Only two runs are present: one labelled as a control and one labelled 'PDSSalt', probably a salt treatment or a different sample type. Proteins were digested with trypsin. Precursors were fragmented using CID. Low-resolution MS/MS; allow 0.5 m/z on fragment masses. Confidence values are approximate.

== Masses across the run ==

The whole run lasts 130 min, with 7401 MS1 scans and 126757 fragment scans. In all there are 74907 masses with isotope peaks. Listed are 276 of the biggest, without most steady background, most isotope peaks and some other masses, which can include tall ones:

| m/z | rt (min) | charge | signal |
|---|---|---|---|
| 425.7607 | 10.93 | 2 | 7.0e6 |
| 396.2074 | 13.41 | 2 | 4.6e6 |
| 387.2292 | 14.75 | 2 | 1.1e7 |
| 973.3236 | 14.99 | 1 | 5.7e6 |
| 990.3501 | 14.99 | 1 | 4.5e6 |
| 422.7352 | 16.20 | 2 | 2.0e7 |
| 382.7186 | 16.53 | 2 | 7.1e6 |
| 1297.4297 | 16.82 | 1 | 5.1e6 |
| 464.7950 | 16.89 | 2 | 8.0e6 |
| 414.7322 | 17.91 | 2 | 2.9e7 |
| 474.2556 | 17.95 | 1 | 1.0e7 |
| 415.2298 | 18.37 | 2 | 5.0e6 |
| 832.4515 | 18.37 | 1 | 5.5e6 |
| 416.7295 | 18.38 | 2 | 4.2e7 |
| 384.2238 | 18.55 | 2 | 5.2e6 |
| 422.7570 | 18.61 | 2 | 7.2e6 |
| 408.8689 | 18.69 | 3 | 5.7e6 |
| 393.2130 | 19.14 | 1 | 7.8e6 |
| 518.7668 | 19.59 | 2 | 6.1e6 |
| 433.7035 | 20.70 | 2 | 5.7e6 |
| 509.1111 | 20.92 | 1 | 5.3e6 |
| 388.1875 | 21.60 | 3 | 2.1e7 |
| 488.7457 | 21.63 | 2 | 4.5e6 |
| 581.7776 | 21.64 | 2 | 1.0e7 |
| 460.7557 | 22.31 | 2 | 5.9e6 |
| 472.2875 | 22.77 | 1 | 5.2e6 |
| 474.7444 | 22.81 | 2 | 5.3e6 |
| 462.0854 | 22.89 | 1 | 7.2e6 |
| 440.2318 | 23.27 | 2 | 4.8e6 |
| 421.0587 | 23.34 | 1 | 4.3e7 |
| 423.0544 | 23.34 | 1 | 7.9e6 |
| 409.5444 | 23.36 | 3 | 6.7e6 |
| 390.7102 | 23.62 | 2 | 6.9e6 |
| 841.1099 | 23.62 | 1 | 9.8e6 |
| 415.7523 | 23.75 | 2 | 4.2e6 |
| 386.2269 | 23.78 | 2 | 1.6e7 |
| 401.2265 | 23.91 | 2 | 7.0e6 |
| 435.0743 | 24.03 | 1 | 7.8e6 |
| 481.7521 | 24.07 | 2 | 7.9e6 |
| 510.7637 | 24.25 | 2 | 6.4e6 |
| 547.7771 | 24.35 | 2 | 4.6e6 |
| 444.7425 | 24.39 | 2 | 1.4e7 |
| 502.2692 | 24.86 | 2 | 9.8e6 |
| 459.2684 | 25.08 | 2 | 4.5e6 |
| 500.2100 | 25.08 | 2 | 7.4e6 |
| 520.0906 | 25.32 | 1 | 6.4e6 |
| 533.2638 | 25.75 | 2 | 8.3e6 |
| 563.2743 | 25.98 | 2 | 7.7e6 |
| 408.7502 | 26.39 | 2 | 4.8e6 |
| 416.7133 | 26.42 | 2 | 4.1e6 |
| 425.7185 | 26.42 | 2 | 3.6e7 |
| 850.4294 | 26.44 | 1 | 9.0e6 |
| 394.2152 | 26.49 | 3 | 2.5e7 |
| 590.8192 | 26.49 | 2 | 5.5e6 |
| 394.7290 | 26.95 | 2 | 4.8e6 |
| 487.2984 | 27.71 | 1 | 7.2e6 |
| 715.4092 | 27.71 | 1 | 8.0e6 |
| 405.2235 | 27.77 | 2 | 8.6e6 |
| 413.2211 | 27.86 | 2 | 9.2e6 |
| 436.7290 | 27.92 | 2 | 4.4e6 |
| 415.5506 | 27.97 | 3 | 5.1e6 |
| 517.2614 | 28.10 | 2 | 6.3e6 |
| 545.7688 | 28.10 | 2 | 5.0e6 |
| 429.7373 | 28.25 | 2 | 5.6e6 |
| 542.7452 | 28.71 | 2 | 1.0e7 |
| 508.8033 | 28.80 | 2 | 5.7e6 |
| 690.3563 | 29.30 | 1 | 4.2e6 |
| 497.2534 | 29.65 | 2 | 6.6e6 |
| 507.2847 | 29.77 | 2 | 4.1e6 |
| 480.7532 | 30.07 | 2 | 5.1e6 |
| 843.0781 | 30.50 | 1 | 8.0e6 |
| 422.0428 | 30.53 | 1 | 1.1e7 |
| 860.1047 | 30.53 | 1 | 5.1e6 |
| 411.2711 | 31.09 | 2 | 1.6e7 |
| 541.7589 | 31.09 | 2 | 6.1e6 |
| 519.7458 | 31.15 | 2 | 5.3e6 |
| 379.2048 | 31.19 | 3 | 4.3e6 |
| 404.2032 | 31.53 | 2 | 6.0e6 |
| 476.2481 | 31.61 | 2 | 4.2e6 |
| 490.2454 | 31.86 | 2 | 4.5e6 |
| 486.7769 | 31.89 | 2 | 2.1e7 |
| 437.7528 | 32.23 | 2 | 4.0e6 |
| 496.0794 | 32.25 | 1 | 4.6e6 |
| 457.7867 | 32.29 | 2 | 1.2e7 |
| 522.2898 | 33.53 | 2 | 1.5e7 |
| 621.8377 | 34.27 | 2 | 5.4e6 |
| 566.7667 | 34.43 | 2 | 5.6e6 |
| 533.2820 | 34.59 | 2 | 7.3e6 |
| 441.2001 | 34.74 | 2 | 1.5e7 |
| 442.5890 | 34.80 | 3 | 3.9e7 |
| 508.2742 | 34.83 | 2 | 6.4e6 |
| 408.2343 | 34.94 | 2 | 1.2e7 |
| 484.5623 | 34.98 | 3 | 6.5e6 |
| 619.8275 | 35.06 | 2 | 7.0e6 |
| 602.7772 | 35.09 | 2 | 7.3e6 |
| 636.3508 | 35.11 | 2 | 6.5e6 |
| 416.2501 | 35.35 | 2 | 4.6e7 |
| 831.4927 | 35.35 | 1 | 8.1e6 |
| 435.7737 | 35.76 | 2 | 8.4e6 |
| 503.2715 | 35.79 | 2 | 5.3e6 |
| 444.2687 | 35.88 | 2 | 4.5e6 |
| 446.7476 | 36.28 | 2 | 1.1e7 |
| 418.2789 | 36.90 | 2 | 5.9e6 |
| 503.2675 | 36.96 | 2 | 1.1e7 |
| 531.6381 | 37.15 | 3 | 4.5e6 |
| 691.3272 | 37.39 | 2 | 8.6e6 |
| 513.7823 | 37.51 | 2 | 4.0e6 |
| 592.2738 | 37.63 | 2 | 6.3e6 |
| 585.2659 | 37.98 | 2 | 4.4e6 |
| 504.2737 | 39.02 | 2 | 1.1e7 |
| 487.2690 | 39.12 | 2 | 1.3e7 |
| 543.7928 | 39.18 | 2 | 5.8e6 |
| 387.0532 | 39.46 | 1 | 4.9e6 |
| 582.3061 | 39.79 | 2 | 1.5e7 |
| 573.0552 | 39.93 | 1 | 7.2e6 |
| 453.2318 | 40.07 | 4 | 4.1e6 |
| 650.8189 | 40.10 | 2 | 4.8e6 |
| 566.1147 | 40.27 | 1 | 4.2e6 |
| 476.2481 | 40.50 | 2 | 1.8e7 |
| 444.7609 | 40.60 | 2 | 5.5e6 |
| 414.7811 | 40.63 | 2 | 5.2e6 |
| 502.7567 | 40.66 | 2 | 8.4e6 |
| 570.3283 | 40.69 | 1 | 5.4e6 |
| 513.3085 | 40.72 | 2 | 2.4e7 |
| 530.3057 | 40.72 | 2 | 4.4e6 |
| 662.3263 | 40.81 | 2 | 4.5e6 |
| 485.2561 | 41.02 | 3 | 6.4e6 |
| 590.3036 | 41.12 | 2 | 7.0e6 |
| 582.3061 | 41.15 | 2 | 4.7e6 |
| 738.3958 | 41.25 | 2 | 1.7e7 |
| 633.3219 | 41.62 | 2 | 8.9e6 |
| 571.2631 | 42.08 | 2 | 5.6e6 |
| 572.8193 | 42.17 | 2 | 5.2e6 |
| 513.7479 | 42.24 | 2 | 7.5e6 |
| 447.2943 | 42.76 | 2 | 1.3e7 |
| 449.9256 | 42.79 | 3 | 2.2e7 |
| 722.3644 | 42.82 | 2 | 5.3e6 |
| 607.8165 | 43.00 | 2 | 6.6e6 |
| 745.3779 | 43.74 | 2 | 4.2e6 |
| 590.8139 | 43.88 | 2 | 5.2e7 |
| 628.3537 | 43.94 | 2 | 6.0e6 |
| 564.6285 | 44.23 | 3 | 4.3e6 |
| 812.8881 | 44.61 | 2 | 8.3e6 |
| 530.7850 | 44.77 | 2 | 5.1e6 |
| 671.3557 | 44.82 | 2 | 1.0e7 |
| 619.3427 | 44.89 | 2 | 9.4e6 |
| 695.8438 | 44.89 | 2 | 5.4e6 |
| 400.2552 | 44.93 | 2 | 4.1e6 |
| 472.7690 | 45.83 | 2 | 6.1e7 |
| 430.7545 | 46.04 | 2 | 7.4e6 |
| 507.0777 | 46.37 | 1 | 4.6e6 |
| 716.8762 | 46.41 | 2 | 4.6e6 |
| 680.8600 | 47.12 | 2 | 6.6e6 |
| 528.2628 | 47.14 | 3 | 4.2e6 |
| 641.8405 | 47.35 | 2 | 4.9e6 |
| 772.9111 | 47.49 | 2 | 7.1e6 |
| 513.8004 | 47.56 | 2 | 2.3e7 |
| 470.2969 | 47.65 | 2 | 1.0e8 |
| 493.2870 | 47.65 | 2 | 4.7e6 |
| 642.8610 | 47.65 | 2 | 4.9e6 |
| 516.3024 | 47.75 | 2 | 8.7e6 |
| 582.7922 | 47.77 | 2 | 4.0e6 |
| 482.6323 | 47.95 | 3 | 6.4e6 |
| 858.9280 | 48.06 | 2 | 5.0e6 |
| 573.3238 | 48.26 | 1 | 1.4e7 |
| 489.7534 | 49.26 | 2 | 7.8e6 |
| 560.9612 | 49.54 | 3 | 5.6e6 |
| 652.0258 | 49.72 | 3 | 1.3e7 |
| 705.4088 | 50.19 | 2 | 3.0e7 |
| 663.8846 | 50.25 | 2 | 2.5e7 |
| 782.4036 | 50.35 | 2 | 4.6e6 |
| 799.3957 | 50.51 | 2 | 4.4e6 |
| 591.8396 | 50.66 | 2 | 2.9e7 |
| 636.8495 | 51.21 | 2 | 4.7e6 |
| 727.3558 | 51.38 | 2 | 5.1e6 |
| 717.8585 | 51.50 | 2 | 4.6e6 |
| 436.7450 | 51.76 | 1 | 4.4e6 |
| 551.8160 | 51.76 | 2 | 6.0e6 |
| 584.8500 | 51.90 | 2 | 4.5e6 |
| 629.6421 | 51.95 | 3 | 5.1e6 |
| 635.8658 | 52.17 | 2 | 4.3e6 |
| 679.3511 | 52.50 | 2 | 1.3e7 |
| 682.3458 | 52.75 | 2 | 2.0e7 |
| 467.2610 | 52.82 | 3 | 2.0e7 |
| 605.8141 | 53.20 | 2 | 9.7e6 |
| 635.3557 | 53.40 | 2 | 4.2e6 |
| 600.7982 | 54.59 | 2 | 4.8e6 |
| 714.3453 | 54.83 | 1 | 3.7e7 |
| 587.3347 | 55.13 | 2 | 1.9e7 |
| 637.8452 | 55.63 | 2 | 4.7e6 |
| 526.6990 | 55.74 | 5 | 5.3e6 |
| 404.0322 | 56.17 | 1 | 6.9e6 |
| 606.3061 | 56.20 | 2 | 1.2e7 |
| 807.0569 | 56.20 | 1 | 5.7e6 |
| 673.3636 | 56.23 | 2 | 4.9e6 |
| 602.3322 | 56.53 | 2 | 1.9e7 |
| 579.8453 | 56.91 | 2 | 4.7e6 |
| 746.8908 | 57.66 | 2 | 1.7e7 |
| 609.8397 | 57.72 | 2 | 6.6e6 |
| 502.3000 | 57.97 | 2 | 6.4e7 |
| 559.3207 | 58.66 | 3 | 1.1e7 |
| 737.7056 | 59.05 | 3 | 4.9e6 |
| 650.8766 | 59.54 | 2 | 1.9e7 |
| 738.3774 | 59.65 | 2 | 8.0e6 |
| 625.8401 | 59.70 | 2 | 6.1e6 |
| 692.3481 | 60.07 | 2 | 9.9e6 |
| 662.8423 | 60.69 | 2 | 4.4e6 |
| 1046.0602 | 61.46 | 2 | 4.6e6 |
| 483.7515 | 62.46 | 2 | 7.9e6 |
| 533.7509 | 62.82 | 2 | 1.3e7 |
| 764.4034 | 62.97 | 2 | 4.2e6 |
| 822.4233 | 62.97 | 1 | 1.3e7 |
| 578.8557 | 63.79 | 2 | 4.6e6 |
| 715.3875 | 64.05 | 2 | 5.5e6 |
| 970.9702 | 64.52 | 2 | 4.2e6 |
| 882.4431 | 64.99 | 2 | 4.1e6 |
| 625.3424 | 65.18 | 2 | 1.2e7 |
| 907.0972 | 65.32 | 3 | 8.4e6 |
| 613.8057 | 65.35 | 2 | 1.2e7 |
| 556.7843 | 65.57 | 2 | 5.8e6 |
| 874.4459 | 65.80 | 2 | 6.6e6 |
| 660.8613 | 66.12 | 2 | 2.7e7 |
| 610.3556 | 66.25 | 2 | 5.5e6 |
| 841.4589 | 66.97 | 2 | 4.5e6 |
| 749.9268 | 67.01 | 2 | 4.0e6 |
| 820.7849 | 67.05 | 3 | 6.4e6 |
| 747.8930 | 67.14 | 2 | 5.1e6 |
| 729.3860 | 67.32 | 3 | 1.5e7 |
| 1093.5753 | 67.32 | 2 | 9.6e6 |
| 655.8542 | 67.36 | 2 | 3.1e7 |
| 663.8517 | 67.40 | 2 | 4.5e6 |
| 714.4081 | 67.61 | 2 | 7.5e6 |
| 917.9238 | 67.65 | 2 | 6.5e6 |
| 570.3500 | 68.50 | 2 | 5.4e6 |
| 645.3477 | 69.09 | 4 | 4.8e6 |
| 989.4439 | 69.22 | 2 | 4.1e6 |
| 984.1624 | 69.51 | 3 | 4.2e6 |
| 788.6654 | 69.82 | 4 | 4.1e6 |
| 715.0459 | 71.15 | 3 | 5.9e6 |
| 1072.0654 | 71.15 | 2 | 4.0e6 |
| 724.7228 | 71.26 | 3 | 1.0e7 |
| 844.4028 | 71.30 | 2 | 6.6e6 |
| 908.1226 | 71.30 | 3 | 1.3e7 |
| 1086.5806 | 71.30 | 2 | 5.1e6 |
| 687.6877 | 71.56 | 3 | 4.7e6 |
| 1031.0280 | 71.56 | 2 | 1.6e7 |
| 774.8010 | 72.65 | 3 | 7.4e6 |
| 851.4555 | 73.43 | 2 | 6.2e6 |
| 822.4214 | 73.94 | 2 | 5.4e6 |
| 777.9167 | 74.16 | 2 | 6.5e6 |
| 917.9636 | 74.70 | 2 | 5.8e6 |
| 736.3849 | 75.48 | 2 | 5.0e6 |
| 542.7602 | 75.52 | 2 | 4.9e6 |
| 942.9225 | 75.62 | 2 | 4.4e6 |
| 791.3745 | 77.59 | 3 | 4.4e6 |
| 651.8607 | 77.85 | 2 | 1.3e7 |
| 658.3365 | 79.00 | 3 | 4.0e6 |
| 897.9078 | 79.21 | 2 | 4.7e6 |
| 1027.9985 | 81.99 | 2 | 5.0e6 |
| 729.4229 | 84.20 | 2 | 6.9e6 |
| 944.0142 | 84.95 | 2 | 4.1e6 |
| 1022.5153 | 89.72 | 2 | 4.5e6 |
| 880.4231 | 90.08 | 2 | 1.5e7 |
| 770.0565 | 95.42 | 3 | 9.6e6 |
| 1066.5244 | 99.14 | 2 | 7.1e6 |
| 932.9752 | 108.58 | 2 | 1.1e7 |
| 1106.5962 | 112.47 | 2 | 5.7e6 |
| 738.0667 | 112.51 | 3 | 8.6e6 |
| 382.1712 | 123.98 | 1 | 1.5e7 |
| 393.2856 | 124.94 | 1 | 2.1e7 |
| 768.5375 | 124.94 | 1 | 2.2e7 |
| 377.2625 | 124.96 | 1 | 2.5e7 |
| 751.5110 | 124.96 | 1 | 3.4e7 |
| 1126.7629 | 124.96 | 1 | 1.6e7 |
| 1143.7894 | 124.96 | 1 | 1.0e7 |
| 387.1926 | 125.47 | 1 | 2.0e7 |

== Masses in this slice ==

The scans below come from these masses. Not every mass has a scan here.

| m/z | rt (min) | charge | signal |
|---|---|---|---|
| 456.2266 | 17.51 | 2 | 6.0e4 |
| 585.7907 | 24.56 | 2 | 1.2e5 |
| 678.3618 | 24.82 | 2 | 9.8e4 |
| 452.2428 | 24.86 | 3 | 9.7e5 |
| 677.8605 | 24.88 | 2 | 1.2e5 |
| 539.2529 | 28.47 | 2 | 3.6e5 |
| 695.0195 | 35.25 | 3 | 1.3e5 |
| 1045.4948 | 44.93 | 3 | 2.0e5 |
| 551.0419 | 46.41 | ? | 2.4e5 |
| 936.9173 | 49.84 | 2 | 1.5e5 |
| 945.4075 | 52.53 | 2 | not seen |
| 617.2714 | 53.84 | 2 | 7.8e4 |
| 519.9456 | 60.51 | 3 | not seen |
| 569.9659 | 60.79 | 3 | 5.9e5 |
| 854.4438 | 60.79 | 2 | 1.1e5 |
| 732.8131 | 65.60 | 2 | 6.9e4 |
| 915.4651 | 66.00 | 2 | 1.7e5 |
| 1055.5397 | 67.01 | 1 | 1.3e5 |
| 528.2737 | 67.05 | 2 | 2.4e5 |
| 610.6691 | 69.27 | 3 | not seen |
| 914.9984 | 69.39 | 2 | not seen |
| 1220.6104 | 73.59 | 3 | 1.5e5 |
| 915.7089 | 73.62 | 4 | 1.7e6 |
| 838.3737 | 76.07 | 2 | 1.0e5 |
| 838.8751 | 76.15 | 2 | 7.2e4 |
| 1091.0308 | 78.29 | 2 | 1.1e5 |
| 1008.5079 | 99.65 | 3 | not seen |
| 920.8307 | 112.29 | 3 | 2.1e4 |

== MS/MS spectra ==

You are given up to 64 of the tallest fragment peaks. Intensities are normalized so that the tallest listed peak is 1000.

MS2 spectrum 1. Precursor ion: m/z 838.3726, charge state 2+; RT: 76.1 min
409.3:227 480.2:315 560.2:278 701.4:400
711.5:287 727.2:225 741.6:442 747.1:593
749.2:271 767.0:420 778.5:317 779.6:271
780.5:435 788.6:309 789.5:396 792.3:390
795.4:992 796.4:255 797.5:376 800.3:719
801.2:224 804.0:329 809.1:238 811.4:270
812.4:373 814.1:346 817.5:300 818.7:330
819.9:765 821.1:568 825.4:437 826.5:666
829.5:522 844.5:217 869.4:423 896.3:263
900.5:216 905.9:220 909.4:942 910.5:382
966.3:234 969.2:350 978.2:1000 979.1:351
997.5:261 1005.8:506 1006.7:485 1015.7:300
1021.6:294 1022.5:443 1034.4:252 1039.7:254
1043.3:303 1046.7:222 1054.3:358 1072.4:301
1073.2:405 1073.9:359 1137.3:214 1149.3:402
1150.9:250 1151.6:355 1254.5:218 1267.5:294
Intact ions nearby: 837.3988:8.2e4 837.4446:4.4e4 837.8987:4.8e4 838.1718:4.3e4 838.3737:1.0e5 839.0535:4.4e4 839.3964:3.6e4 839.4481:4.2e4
Identified fragments:
y3+ 409.3
y4+ 480.2
y10-H2O++ 560.2
b6-H2O+ 749.2
y7+ 795.4
y7+ isotope 796.4
p-H2O++ 829.5
y8+ 909.4
y8+ isotope 910.5
y9+ 1022.5
b11+ 1267.5
Match: MYEDDINPFAAFSR
Reliability: 99%

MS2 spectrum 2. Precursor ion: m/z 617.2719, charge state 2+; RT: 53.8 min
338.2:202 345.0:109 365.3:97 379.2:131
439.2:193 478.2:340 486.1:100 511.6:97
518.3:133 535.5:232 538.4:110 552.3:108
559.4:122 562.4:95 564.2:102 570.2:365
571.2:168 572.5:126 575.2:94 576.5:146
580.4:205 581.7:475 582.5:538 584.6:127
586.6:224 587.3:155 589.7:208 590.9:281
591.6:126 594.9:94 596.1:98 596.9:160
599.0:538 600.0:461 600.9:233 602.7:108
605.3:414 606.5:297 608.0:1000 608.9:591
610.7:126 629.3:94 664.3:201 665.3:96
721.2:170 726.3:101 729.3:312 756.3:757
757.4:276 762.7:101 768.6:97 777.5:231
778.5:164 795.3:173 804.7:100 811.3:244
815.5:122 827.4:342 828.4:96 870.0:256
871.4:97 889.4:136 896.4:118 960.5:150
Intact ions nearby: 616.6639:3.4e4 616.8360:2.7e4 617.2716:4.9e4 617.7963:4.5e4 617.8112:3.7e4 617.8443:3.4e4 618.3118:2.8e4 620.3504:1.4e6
Identified fragments:
y2+ 338.2
y3+ 439.2
b5+ 478.2
y4-H2O+ 552.3
y4+ 570.2
y4+ isotope 571.2
y9++ 581.7
p-H2O++ 608.0
b6+ 664.3
b6+ isotope 665.3
y5+ 756.3
y5+ isotope 757.4
b7+ 795.3
y6+ 827.4
y6+ isotope 828.4
b8+ 896.4
Match: AGDYAWMTYR
Reliability: 99%

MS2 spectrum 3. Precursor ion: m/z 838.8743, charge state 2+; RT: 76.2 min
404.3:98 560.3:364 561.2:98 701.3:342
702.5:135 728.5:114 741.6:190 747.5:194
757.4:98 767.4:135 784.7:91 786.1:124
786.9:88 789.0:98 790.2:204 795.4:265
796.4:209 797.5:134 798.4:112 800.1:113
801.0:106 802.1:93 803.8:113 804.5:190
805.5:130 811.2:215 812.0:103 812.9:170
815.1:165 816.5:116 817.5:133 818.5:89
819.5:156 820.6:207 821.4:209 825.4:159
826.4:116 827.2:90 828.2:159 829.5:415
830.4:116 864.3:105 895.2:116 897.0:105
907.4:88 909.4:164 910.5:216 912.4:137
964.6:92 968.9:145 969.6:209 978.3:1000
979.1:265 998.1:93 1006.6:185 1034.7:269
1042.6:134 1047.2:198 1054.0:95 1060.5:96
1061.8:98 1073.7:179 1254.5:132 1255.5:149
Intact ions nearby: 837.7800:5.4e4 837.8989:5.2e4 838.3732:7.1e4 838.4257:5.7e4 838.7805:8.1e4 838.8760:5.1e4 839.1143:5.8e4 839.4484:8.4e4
Identified fragments: no ion series assigned
Match: no reliable match

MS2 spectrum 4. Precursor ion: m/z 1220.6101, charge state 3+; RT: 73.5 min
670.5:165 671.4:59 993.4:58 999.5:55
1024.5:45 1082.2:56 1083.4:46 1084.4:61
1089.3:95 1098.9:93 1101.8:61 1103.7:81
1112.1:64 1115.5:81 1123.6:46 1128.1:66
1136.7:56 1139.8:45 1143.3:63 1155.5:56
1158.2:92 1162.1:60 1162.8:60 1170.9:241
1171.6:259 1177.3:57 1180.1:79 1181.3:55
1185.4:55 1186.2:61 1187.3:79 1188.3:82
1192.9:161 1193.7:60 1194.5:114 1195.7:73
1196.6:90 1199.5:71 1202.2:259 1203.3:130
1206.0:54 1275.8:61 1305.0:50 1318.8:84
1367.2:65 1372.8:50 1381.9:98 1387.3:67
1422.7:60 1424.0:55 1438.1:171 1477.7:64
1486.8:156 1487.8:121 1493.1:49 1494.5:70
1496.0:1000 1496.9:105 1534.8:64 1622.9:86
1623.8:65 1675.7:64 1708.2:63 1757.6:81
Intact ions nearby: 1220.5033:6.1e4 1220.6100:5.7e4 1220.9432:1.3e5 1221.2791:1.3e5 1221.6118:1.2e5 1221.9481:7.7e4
Identified fragments:
y6+ 670.5
y6+ isotope 671.4
y9+ 999.5
b11+ 1024.5
y31+++ 1115.5
y10+ 1136.7
y21++ 1158.2
y24++ 1318.8
b27++ 1381.9
y25++ 1387.3
y13+ 1422.7
y26++ or b28++ 1438.1
b29-H2O++ 1486.8
y27++ 1494.5
b29++ 1496.0
y30++ 1622.9
b17+ 1675.7
b34++ 1757.6
Match: SGTAVGAELTHSFSSNENSLTFGTQHTLDPLTLVK
Reliability: 90%

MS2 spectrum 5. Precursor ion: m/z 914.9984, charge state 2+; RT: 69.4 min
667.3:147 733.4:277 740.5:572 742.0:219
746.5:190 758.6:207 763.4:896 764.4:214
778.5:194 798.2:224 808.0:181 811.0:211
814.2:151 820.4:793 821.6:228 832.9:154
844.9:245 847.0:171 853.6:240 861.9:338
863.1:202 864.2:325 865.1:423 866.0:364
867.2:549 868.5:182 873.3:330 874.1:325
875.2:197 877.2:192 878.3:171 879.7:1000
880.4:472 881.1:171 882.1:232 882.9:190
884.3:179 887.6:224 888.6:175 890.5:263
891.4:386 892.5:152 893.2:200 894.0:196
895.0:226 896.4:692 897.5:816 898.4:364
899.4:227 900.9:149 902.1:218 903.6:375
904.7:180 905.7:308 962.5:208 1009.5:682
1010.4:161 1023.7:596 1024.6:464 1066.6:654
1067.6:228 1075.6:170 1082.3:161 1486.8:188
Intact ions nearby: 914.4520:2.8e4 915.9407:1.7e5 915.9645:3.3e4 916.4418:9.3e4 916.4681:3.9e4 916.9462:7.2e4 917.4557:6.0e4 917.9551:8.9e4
Identified fragments:
y7+ 763.4
y7+ isotope 764.4
y8+ 820.4
y19++ 879.7
y9+ 891.4
y9+ isotope 892.5
p-H2O++ 905.7
y10+ 962.5
b12+ 1009.5
b12+ isotope 1010.4
b13+ 1066.6
b13+ isotope 1067.6
y11+ 1075.6
b17+ 1486.8
Match: AGLEALAGALAAGPPPEPAR
Reliability: 90%

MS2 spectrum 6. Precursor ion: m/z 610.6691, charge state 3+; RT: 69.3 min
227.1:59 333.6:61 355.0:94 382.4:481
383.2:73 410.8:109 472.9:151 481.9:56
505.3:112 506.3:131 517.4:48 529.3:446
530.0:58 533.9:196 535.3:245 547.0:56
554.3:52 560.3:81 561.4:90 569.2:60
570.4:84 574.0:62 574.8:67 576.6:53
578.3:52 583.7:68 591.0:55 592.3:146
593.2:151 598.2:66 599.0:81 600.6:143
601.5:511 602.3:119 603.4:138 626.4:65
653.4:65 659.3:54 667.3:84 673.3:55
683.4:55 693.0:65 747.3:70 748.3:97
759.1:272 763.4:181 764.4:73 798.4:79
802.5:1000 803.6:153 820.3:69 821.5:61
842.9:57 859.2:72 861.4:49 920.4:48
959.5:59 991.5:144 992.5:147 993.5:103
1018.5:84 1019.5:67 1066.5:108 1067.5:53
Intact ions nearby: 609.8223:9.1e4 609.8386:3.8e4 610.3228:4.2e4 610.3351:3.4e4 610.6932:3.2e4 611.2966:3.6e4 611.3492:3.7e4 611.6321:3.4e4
Identified fragments:
y7++ 382.4
y8++ 410.8
y10-H2O++ 472.9
y10++ 481.9
b12++ 505.3
y11-H2O++ 529.3
b13++ 533.9
y5+ 569.2
y13++ 602.3
b7+ 626.4
b8+ 683.4
y7+ 763.4
y7+ isotope 764.4
y8+ 820.3
b12-H2O+ 991.5
b13+ 1066.5
b13+ isotope 1067.5
Match: AGLEALAGALAAGPPPEPAR picked at isotope +1
Reliability: 90%

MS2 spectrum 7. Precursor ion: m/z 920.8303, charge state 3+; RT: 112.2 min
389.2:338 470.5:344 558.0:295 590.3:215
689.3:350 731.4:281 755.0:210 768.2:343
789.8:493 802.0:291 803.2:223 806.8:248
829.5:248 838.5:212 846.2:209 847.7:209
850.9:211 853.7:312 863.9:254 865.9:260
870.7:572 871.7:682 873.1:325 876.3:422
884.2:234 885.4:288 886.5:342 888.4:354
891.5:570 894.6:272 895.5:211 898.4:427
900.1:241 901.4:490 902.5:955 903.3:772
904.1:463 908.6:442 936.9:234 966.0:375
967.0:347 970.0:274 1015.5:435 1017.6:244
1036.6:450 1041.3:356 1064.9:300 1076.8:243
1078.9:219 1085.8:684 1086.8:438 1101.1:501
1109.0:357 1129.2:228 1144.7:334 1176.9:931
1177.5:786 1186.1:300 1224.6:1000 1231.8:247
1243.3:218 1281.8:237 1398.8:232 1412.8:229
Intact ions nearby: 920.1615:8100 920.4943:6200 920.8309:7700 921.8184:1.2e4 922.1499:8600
Identified fragments:
y3+ 389.2
b16++ 871.7
y16++ 873.1
y17++ 908.6
y18++ 966.0
y9+ 1017.6
b20-H2O++ 1076.8
y20++ 1078.9
b20++ 1085.8
b22++ 1186.1
y11+ 1231.8
Match: TLEEELIDAGLNTQTISELVTVITR picked at isotope +2
Reliability: 85%

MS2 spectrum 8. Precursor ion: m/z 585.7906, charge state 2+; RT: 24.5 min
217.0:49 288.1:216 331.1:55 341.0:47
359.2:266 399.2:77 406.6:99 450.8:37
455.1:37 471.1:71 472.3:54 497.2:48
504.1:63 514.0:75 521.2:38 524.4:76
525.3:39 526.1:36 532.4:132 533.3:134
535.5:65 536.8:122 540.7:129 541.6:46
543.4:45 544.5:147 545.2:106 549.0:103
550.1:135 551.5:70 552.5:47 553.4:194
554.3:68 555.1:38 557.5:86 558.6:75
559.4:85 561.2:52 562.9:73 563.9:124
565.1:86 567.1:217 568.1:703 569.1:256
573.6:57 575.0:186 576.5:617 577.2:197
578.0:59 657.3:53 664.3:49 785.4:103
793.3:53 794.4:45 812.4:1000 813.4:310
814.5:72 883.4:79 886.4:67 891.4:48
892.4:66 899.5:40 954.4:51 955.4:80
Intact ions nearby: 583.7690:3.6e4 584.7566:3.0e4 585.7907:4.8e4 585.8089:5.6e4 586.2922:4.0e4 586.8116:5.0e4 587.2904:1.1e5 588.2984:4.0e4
Identified fragments:
b2+ 217.0
b3+ 288.1
a4+ 331.1
b4-H2O+ 341.0
b4+ 359.2
y8++ 406.6
y5+ 545.2
p-H2O++ 576.5
y8+ 812.4
y8+ isotope 813.4
y9+ 883.4
b10+ 899.5
y10+ 954.4
Match: TDAAPVASDAPR
Reliability: 99%

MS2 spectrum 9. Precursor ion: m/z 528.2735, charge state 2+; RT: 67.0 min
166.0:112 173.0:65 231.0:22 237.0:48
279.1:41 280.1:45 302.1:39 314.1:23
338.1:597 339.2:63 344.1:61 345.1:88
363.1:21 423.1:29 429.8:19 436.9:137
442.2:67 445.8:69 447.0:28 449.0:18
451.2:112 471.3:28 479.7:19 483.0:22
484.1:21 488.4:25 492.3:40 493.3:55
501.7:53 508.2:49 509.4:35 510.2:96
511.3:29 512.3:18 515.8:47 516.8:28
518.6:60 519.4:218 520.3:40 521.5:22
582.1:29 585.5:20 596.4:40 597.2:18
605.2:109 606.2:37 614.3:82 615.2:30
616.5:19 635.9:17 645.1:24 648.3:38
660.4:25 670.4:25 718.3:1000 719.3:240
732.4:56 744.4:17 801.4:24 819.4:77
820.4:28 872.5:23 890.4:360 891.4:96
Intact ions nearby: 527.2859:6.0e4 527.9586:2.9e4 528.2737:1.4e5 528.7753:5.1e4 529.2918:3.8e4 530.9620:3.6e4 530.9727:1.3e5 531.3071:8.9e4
Identified fragments:
y1+ 166.0
y2+ 237.0
b3+ 314.1
y3+ 338.1
b4+ 442.2
y4+ 451.2
p-H2O++ 519.4
b5+ 605.2
b5+ isotope 606.2
y5+ 614.3
y5+ isotope 615.2
b6+ 718.3
b6+ isotope 719.3
b7-H2O+ 801.4
b7+ 819.4
b7+ isotope 820.4
b8-H2O+ 872.5
b8+ 890.4
b8+ isotope 891.4
Match: IAEQYITAF
Reliability: 99%

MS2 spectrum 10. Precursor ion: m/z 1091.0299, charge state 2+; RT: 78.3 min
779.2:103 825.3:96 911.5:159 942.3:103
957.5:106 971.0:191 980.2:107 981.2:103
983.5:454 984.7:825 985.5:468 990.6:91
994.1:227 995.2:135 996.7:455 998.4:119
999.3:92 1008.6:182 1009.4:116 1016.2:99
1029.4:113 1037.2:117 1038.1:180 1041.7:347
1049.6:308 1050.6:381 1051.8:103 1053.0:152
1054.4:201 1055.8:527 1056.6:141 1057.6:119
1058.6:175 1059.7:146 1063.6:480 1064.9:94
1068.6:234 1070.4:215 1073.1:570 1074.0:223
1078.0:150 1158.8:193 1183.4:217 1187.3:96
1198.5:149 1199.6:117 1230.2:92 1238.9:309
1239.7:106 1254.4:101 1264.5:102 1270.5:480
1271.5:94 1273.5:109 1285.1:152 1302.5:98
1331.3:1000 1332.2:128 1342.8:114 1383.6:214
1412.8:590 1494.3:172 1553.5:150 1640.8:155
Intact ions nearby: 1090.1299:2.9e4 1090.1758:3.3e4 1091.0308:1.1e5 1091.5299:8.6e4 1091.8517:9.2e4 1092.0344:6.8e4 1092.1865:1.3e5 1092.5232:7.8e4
Identified fragments:
y7+ 825.3
b9+ 911.5
y9+ 983.5
b10+ 998.4
b10+ isotope 999.3
y10+ 1054.4
y11+ 1183.4
b12+ 1198.5
b12+ isotope 1199.6
y12+ 1270.5
y12+ isotope 1271.5
y13+ 1383.6
y15+ 1553.5
y16+ 1640.8
Match: LDAQLSGLLSEASAEEDFTGK
Reliability: 90%

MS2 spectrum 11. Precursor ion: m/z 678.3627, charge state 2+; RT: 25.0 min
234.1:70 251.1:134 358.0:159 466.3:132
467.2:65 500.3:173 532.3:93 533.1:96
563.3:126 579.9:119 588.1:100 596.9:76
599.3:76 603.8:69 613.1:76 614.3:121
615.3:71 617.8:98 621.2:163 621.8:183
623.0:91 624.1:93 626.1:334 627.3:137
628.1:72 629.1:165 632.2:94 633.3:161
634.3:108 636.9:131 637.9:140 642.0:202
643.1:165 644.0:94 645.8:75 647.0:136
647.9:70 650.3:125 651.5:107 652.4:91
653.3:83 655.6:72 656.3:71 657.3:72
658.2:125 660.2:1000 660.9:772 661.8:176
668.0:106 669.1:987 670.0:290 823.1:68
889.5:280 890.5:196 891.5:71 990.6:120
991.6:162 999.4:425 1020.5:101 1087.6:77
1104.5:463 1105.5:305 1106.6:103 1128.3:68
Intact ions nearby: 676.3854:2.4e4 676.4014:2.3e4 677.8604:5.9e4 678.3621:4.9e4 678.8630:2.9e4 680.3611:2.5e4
Identified fragments:
y2+ 234.1
b2+ 251.1
b4+ 466.3
y5+ 533.1
b5+ 563.3
y11++ 621.2
y6+ 632.2
p-H2O++ 669.1
y8+ 889.5
y8+ isotope 890.5
y9+ 990.6
b9+ 1020.5
y10-NH3+ 1087.6
y10+ 1104.5
y10+ isotope 1105.5
Match: LHNTPC(+57.02)VVVTSK picked at isotope +1
Reliability: 99%

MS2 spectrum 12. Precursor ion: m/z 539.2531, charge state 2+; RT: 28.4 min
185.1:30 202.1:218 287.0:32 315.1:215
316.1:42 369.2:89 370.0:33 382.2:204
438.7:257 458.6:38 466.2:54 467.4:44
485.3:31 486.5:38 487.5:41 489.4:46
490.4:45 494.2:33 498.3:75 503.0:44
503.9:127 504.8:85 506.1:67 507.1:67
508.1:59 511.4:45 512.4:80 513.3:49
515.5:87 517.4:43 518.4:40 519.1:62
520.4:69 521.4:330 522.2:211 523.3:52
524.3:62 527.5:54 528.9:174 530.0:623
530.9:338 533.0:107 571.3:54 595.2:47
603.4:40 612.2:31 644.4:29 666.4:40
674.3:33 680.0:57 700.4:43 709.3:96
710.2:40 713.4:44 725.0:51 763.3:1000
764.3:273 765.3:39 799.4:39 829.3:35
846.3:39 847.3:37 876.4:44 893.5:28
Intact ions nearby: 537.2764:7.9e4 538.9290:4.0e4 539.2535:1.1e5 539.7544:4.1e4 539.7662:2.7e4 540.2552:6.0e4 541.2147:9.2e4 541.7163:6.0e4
Identified fragments:
b2-NH3+ 185.1
b2+ 202.1
b3+ 315.1
y7++ 382.2
y8++ 438.7
p-H2O++ 530.0
b6+ 612.2
y6+ 666.4
y7+ 763.3
y7+ isotope 764.3
b8-NH3+ 829.3
b8+ 846.3
y8+ 876.4
Match: SNLPAESM(+15.99)GR
Reliability: 99%

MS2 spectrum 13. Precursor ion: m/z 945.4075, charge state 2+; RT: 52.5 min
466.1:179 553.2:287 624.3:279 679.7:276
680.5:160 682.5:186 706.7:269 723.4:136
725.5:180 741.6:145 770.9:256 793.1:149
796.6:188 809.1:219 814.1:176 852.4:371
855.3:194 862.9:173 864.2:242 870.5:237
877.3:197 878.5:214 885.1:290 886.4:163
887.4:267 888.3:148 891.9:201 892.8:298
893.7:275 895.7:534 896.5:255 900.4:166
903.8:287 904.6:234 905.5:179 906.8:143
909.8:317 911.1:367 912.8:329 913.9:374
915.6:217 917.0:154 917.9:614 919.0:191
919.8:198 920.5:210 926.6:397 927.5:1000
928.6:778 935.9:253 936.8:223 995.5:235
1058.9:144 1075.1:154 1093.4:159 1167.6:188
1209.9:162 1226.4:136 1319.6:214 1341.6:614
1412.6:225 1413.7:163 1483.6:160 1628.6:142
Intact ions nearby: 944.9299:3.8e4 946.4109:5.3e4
Identified fragments:
y4+ 466.1
y5+ 553.2
y6+ 624.3
y7+ 723.4
y16++ 770.9
y17++ 852.4
y8+ 870.5
b12+ 1167.6
y13+ 1226.4
b14-H2O+ 1319.6
y14+ 1341.6
y15+ 1412.6
y15+ isotope 1413.7
b17+ 1628.6
Match: DAYQAN(+0.98)GGGANM(+15.99)VASGFSR
Reliability: 85%
Lower-ranked matches: DAYQANGGGAN(+0.98)M(+15.99)VASGFSR (10%)
Too few site-determining ions to place the modification firmly.

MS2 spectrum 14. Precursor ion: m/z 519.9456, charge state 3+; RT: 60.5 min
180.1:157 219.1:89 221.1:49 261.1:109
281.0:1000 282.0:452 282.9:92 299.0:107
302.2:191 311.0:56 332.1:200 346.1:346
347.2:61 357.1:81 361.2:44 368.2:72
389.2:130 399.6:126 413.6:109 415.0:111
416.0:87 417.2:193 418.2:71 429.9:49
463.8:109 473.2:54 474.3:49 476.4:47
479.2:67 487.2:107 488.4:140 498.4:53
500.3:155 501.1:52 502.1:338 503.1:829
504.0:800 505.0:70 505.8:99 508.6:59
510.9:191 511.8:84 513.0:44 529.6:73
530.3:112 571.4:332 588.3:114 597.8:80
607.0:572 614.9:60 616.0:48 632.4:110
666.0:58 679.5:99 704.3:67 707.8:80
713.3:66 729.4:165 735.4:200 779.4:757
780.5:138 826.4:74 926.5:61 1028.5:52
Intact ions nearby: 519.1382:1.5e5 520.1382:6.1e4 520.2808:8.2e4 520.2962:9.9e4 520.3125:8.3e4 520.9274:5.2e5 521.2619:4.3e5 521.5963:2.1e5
Identified fragments:
a3+ 302.2
y3+ 346.1
y4+ 417.2
y4+ isotope 418.2
y8++ 429.9
b5+ 500.3
b5+ isotope 501.1
b10-H2O++ 505.8
y5+ 530.3
b11++ 571.4
b12-H2O++ 597.8
b12++ 607.0
y12++ 614.9
y13++ 679.5
y7+ 729.4
b10+ 1028.5
Match: SLEGLTVEQALAGNR
Reliability: 90%

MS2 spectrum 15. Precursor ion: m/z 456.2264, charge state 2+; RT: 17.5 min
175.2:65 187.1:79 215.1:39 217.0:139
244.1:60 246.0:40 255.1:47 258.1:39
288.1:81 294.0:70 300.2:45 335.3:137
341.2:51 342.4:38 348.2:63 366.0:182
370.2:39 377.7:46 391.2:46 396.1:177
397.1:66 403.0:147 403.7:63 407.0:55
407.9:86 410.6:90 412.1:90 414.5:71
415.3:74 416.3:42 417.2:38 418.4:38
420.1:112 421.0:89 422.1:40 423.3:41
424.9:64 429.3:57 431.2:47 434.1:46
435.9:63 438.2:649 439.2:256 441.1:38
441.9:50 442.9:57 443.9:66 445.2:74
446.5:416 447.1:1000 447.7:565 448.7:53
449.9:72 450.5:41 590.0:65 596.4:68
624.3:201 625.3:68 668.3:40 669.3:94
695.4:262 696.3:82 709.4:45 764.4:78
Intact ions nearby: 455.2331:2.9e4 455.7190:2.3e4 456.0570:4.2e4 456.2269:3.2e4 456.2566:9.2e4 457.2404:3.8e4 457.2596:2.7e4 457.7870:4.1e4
Identified fragments:
b2+ 217.0
y2+ 244.1
b3+ 288.1
y3+ 341.2
y4+ 412.1
p-H2O++ 447.1
y6+ 624.3
y6+ isotope 625.3
b7+ 668.3
y7+ 695.4
y7+ isotope 696.3
Match: TDAPDAPPK
Reliability: 98%

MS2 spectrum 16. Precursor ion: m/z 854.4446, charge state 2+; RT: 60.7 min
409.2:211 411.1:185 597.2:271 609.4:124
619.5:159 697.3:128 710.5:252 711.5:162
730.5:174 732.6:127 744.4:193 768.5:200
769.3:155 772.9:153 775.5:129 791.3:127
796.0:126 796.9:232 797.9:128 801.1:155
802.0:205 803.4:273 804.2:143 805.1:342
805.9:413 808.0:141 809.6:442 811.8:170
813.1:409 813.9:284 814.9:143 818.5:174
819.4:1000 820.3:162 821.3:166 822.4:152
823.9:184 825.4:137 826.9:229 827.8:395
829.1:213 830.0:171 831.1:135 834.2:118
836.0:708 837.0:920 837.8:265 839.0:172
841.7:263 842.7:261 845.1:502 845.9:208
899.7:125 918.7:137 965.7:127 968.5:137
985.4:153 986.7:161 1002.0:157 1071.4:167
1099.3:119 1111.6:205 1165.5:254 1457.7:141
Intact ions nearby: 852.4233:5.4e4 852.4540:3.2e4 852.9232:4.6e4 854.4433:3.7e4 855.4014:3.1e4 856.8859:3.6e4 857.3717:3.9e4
Identified fragments:
y3+ 409.2
y5+ 597.2
y6+ 710.5
b8-H2O+ 768.5
y14++ 775.5
y7-H2O+ 791.3
y7+ 809.6
p-H2O++ 845.1
b11+ 1111.6
y10+ 1165.5
Match: SADLGVENIVIGMPHR
Reliability: 90%

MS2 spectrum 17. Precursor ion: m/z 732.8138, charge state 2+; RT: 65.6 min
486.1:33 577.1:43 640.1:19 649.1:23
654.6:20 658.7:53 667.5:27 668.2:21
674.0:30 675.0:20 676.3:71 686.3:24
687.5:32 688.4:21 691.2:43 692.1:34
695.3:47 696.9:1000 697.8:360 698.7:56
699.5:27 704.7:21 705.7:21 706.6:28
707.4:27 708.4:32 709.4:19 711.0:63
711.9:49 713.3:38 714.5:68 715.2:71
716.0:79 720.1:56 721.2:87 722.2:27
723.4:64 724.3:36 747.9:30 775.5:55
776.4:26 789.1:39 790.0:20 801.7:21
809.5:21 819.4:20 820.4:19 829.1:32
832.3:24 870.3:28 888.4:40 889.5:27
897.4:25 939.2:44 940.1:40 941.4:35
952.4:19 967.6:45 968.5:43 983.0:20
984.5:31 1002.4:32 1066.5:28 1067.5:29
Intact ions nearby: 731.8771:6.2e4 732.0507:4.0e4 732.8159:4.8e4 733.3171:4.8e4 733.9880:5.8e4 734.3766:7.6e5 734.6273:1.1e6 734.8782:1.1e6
Identified fragments: no ion series assigned
Match: unassigned

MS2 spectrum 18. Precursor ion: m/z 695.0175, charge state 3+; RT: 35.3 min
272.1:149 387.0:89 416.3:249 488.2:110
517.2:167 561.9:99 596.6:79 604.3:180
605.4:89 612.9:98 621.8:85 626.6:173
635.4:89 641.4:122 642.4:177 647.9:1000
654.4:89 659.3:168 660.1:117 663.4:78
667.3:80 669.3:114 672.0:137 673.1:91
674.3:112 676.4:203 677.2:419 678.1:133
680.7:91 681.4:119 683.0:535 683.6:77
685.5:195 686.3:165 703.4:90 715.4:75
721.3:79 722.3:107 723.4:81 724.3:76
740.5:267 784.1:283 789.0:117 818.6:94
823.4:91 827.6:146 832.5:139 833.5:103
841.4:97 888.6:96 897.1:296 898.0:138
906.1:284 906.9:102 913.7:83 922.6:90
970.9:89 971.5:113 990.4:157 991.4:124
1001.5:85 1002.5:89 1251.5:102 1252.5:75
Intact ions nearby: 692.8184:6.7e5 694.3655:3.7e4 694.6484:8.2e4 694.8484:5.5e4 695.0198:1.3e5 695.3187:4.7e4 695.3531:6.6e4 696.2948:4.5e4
Identified fragments:
y5+ 517.2
b13++ 561.9
y6+ 604.3
y6+ isotope 605.4
b14++ 626.6
y20+++ 647.9
y7+ 703.4
b8+ 715.4
b16++ 740.5
b17++ 784.1
y16++ 789.0
b18-H2O++ 818.6
b18++ 827.6
y8+ 832.5
y19++ 922.6
y20++ 970.9
b14+ 1251.5
b14+ isotope 1252.5
Match: AAPAPVHAPAPAAEEVSSPDAK
Reliability: 90%

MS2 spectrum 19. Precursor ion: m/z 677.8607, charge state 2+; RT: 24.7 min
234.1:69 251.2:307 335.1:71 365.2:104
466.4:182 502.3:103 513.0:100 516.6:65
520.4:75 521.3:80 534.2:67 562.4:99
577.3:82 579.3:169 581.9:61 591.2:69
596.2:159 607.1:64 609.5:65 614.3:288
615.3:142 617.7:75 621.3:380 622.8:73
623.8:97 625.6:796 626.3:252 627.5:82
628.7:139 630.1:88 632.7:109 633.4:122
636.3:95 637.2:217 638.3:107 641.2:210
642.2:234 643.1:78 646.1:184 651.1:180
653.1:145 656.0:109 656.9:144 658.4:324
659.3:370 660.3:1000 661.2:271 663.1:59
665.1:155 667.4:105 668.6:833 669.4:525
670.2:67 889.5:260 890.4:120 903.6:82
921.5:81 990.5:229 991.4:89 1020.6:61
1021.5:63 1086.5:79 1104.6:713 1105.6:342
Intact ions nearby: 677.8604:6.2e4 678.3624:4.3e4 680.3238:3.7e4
Identified fragments:
y2+ 234.1
b2+ 251.2
y3+ 335.1
b3+ 365.2
y6-H2O+ 614.3
y11++ 621.3
p-H2O++ 668.6
y8+ 889.5
y8+ isotope 890.4
b8+ 921.5
y9+ 990.5
y9+ isotope 991.4
b9+ 1020.6
y10-H2O+ 1086.5
y10+ 1104.6
y10+ isotope 1105.6
Match: LHNTPC(+57.02)VVVTSK
Reliability: 99%

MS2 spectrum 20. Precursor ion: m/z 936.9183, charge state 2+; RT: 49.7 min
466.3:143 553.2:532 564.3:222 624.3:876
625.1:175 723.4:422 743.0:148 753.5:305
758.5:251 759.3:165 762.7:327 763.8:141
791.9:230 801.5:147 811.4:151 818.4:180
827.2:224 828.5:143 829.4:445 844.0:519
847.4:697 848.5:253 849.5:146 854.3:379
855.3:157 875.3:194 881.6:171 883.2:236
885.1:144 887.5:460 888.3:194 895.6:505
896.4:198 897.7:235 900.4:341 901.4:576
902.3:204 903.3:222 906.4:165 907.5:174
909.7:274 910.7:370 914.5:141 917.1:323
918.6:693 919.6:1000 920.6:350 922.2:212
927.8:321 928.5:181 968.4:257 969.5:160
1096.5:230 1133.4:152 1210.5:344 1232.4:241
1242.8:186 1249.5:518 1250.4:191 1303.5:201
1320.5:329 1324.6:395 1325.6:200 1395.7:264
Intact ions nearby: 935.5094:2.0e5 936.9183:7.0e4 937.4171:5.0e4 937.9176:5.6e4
Compared with scan 13, the neutral mass is about 16.98 Da lighter. The peaks in common include scan 13's y4+, y5+, y6+ and y7+. Moved by the same mass, divided by the ion's charge: that scan's y14+ to 1324.6, y15+ to 1395.7, y16++ to 762.7, y17++ to 844.0.
Identified fragments:
y4+ 466.3
y5+ 553.2
y6+ 624.3
y7+ 723.4
y16++ 762.7
y17++ 844.0
y8+ 854.3
y8+ isotope 855.3
p-H2O++ 927.8
y9+ 968.4
y9+ isotope 969.5
y11+ 1096.5
b12-NH3+ 1133.4
y13+ 1210.5
b13-NH3+ 1232.4
b13+ 1249.5
b13+ isotope 1250.4
b14-NH3+ 1303.5
b14+ 1320.5
y14+ 1324.6
y14+ isotope 1325.6
y15+ 1395.7
Match: DAYQANGGGANMVASGFSR
Reliability: 99%

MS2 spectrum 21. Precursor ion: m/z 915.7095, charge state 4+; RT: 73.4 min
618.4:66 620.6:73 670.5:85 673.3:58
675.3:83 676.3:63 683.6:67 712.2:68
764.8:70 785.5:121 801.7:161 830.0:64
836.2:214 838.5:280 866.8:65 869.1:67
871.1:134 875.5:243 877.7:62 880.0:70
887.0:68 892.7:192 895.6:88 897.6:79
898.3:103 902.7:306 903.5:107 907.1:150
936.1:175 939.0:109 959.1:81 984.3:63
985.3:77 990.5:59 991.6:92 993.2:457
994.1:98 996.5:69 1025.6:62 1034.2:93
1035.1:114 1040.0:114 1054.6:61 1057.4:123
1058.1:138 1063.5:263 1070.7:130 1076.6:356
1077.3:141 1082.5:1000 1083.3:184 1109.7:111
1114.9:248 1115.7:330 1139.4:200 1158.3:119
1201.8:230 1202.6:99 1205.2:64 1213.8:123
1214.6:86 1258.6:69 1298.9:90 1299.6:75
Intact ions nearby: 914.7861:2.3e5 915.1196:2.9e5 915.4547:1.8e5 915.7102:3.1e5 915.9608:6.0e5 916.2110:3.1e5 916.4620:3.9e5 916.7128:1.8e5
Same neutral mass as scan 4, at another charge and at about the same time. The peaks in common include scan 4's y6+, y21++ and y31+++.
Identified fragments:
y6+ 670.5
b8+ 673.3
y12++ 683.6
y7+ 785.5
y22+++ 801.7
y15++ 836.2
b17++ 838.5
y16++ 892.7
b18++ 895.6
y17++ 936.1
b19++ 939.0
y26+++ or b28+++ 959.1
y18++ 993.2
y19++ or y29-H2O+++ 1057.4
y29+++ 1063.5
y30+++ 1082.5
y20++ 1114.9
y31+++ 1115.7
y21++ 1158.3
y22++ 1201.8
b13+ 1258.6
Match: SGTAVGAELTHSFSSNENSLTFGTQHTLDPLTLVK
Reliability: 99%

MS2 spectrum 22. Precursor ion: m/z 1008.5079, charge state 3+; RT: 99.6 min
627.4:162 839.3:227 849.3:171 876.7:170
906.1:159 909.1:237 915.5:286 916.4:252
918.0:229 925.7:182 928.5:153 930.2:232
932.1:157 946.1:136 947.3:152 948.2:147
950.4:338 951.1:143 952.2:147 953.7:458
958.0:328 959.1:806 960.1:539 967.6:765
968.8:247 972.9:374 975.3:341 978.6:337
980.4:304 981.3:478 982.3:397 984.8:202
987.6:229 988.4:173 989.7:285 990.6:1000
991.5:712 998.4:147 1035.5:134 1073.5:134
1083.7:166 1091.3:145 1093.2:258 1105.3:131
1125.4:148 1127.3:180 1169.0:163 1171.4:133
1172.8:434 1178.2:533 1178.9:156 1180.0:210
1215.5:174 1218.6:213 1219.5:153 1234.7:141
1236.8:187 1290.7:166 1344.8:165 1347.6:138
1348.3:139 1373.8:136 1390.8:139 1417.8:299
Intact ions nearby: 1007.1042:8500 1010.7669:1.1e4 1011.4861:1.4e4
Identified fragments: no ion series assigned
Match: no confident match

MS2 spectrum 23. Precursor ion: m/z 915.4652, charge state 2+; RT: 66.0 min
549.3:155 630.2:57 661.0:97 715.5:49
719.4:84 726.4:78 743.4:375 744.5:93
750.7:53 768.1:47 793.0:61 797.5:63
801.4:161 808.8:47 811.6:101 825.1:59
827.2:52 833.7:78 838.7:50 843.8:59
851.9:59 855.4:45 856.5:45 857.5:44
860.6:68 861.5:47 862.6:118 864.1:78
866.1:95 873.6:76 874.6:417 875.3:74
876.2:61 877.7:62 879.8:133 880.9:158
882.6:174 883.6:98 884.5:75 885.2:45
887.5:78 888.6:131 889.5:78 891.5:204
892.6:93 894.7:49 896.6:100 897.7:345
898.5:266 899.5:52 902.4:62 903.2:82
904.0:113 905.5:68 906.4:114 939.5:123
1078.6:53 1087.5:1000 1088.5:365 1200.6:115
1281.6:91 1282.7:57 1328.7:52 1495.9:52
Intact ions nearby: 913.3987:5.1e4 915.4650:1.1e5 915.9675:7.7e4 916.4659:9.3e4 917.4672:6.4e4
Identified fragments:
y4+ 549.3
b5+ 630.2
a6+ 715.5
y6+ 719.4
b6-NH3+ 726.4
b6+ 743.4
b6+ isotope 744.5
y14++ 801.4
y15++ 866.1
y8+ 891.5
y8+ isotope 892.6
p-H2O++ 906.4
b8+ 939.5
y10+ 1087.5
y10+ isotope 1088.5
y11+ 1200.6
b12+ 1281.6
b12+ isotope 1282.7
y12+ 1328.7
b14+ 1495.9
Match: VEIC(+57.02)QLPVGDGITLC(+57.02)R
Reliability: 99%

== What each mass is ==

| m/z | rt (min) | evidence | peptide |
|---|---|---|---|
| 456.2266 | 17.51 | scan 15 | TDAPDAPPK |
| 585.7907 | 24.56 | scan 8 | TDAAPVASDAPR |
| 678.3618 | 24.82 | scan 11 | LHNTPC(+57.02)VVVTSK picked at isotope +1 |
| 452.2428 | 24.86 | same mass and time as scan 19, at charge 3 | LHNTPC(+57.02)VVVTSK |
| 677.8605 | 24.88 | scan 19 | LHNTPC(+57.02)VVVTSK |
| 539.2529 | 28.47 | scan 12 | SNLPAESM(+15.99)GR |
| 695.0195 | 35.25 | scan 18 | AAPAPVHAPAPAAEEVSSPDAK |
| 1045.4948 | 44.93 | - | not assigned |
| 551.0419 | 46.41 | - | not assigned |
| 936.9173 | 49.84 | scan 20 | DAYQANGGGANMVASGFSR |
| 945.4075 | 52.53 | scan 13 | DAYQAN(+0.98)GGGANM(+15.99)VASGFSR (site uncertain) |
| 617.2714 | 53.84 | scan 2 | AGDYAWMTYR |
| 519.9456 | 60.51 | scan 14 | SLEGLTVEQALAGNR |
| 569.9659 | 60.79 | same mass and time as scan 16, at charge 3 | SADLGVENIVIGMPHR |
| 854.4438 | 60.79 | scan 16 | SADLGVENIVIGMPHR |
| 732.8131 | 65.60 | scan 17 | not assigned |
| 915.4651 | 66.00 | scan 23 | VEIC(+57.02)QLPVGDGITLC(+57.02)R |
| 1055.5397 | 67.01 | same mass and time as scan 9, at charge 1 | IAEQYITAF |
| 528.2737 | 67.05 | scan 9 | IAEQYITAF |
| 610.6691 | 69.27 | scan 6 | AGLEALAGALAAGPPPEPAR picked at isotope +1 |
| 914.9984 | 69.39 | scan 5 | AGLEALAGALAAGPPPEPAR |
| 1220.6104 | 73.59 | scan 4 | SGTAVGAELTHSFSSNENSLTFGTQHTLDPLTLVK |
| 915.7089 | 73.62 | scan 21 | SGTAVGAELTHSFSSNENSLTFGTQHTLDPLTLVK |
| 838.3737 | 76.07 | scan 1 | MYEDDINPFAAFSR |
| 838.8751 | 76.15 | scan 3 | not assigned |
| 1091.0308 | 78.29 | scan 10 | LDAQLSGLLSEASAEEDFTGK |
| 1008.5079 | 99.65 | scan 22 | not assigned |
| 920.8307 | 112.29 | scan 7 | TLEEELIDAGLNTQTISELVTVITR picked at isotope +2 |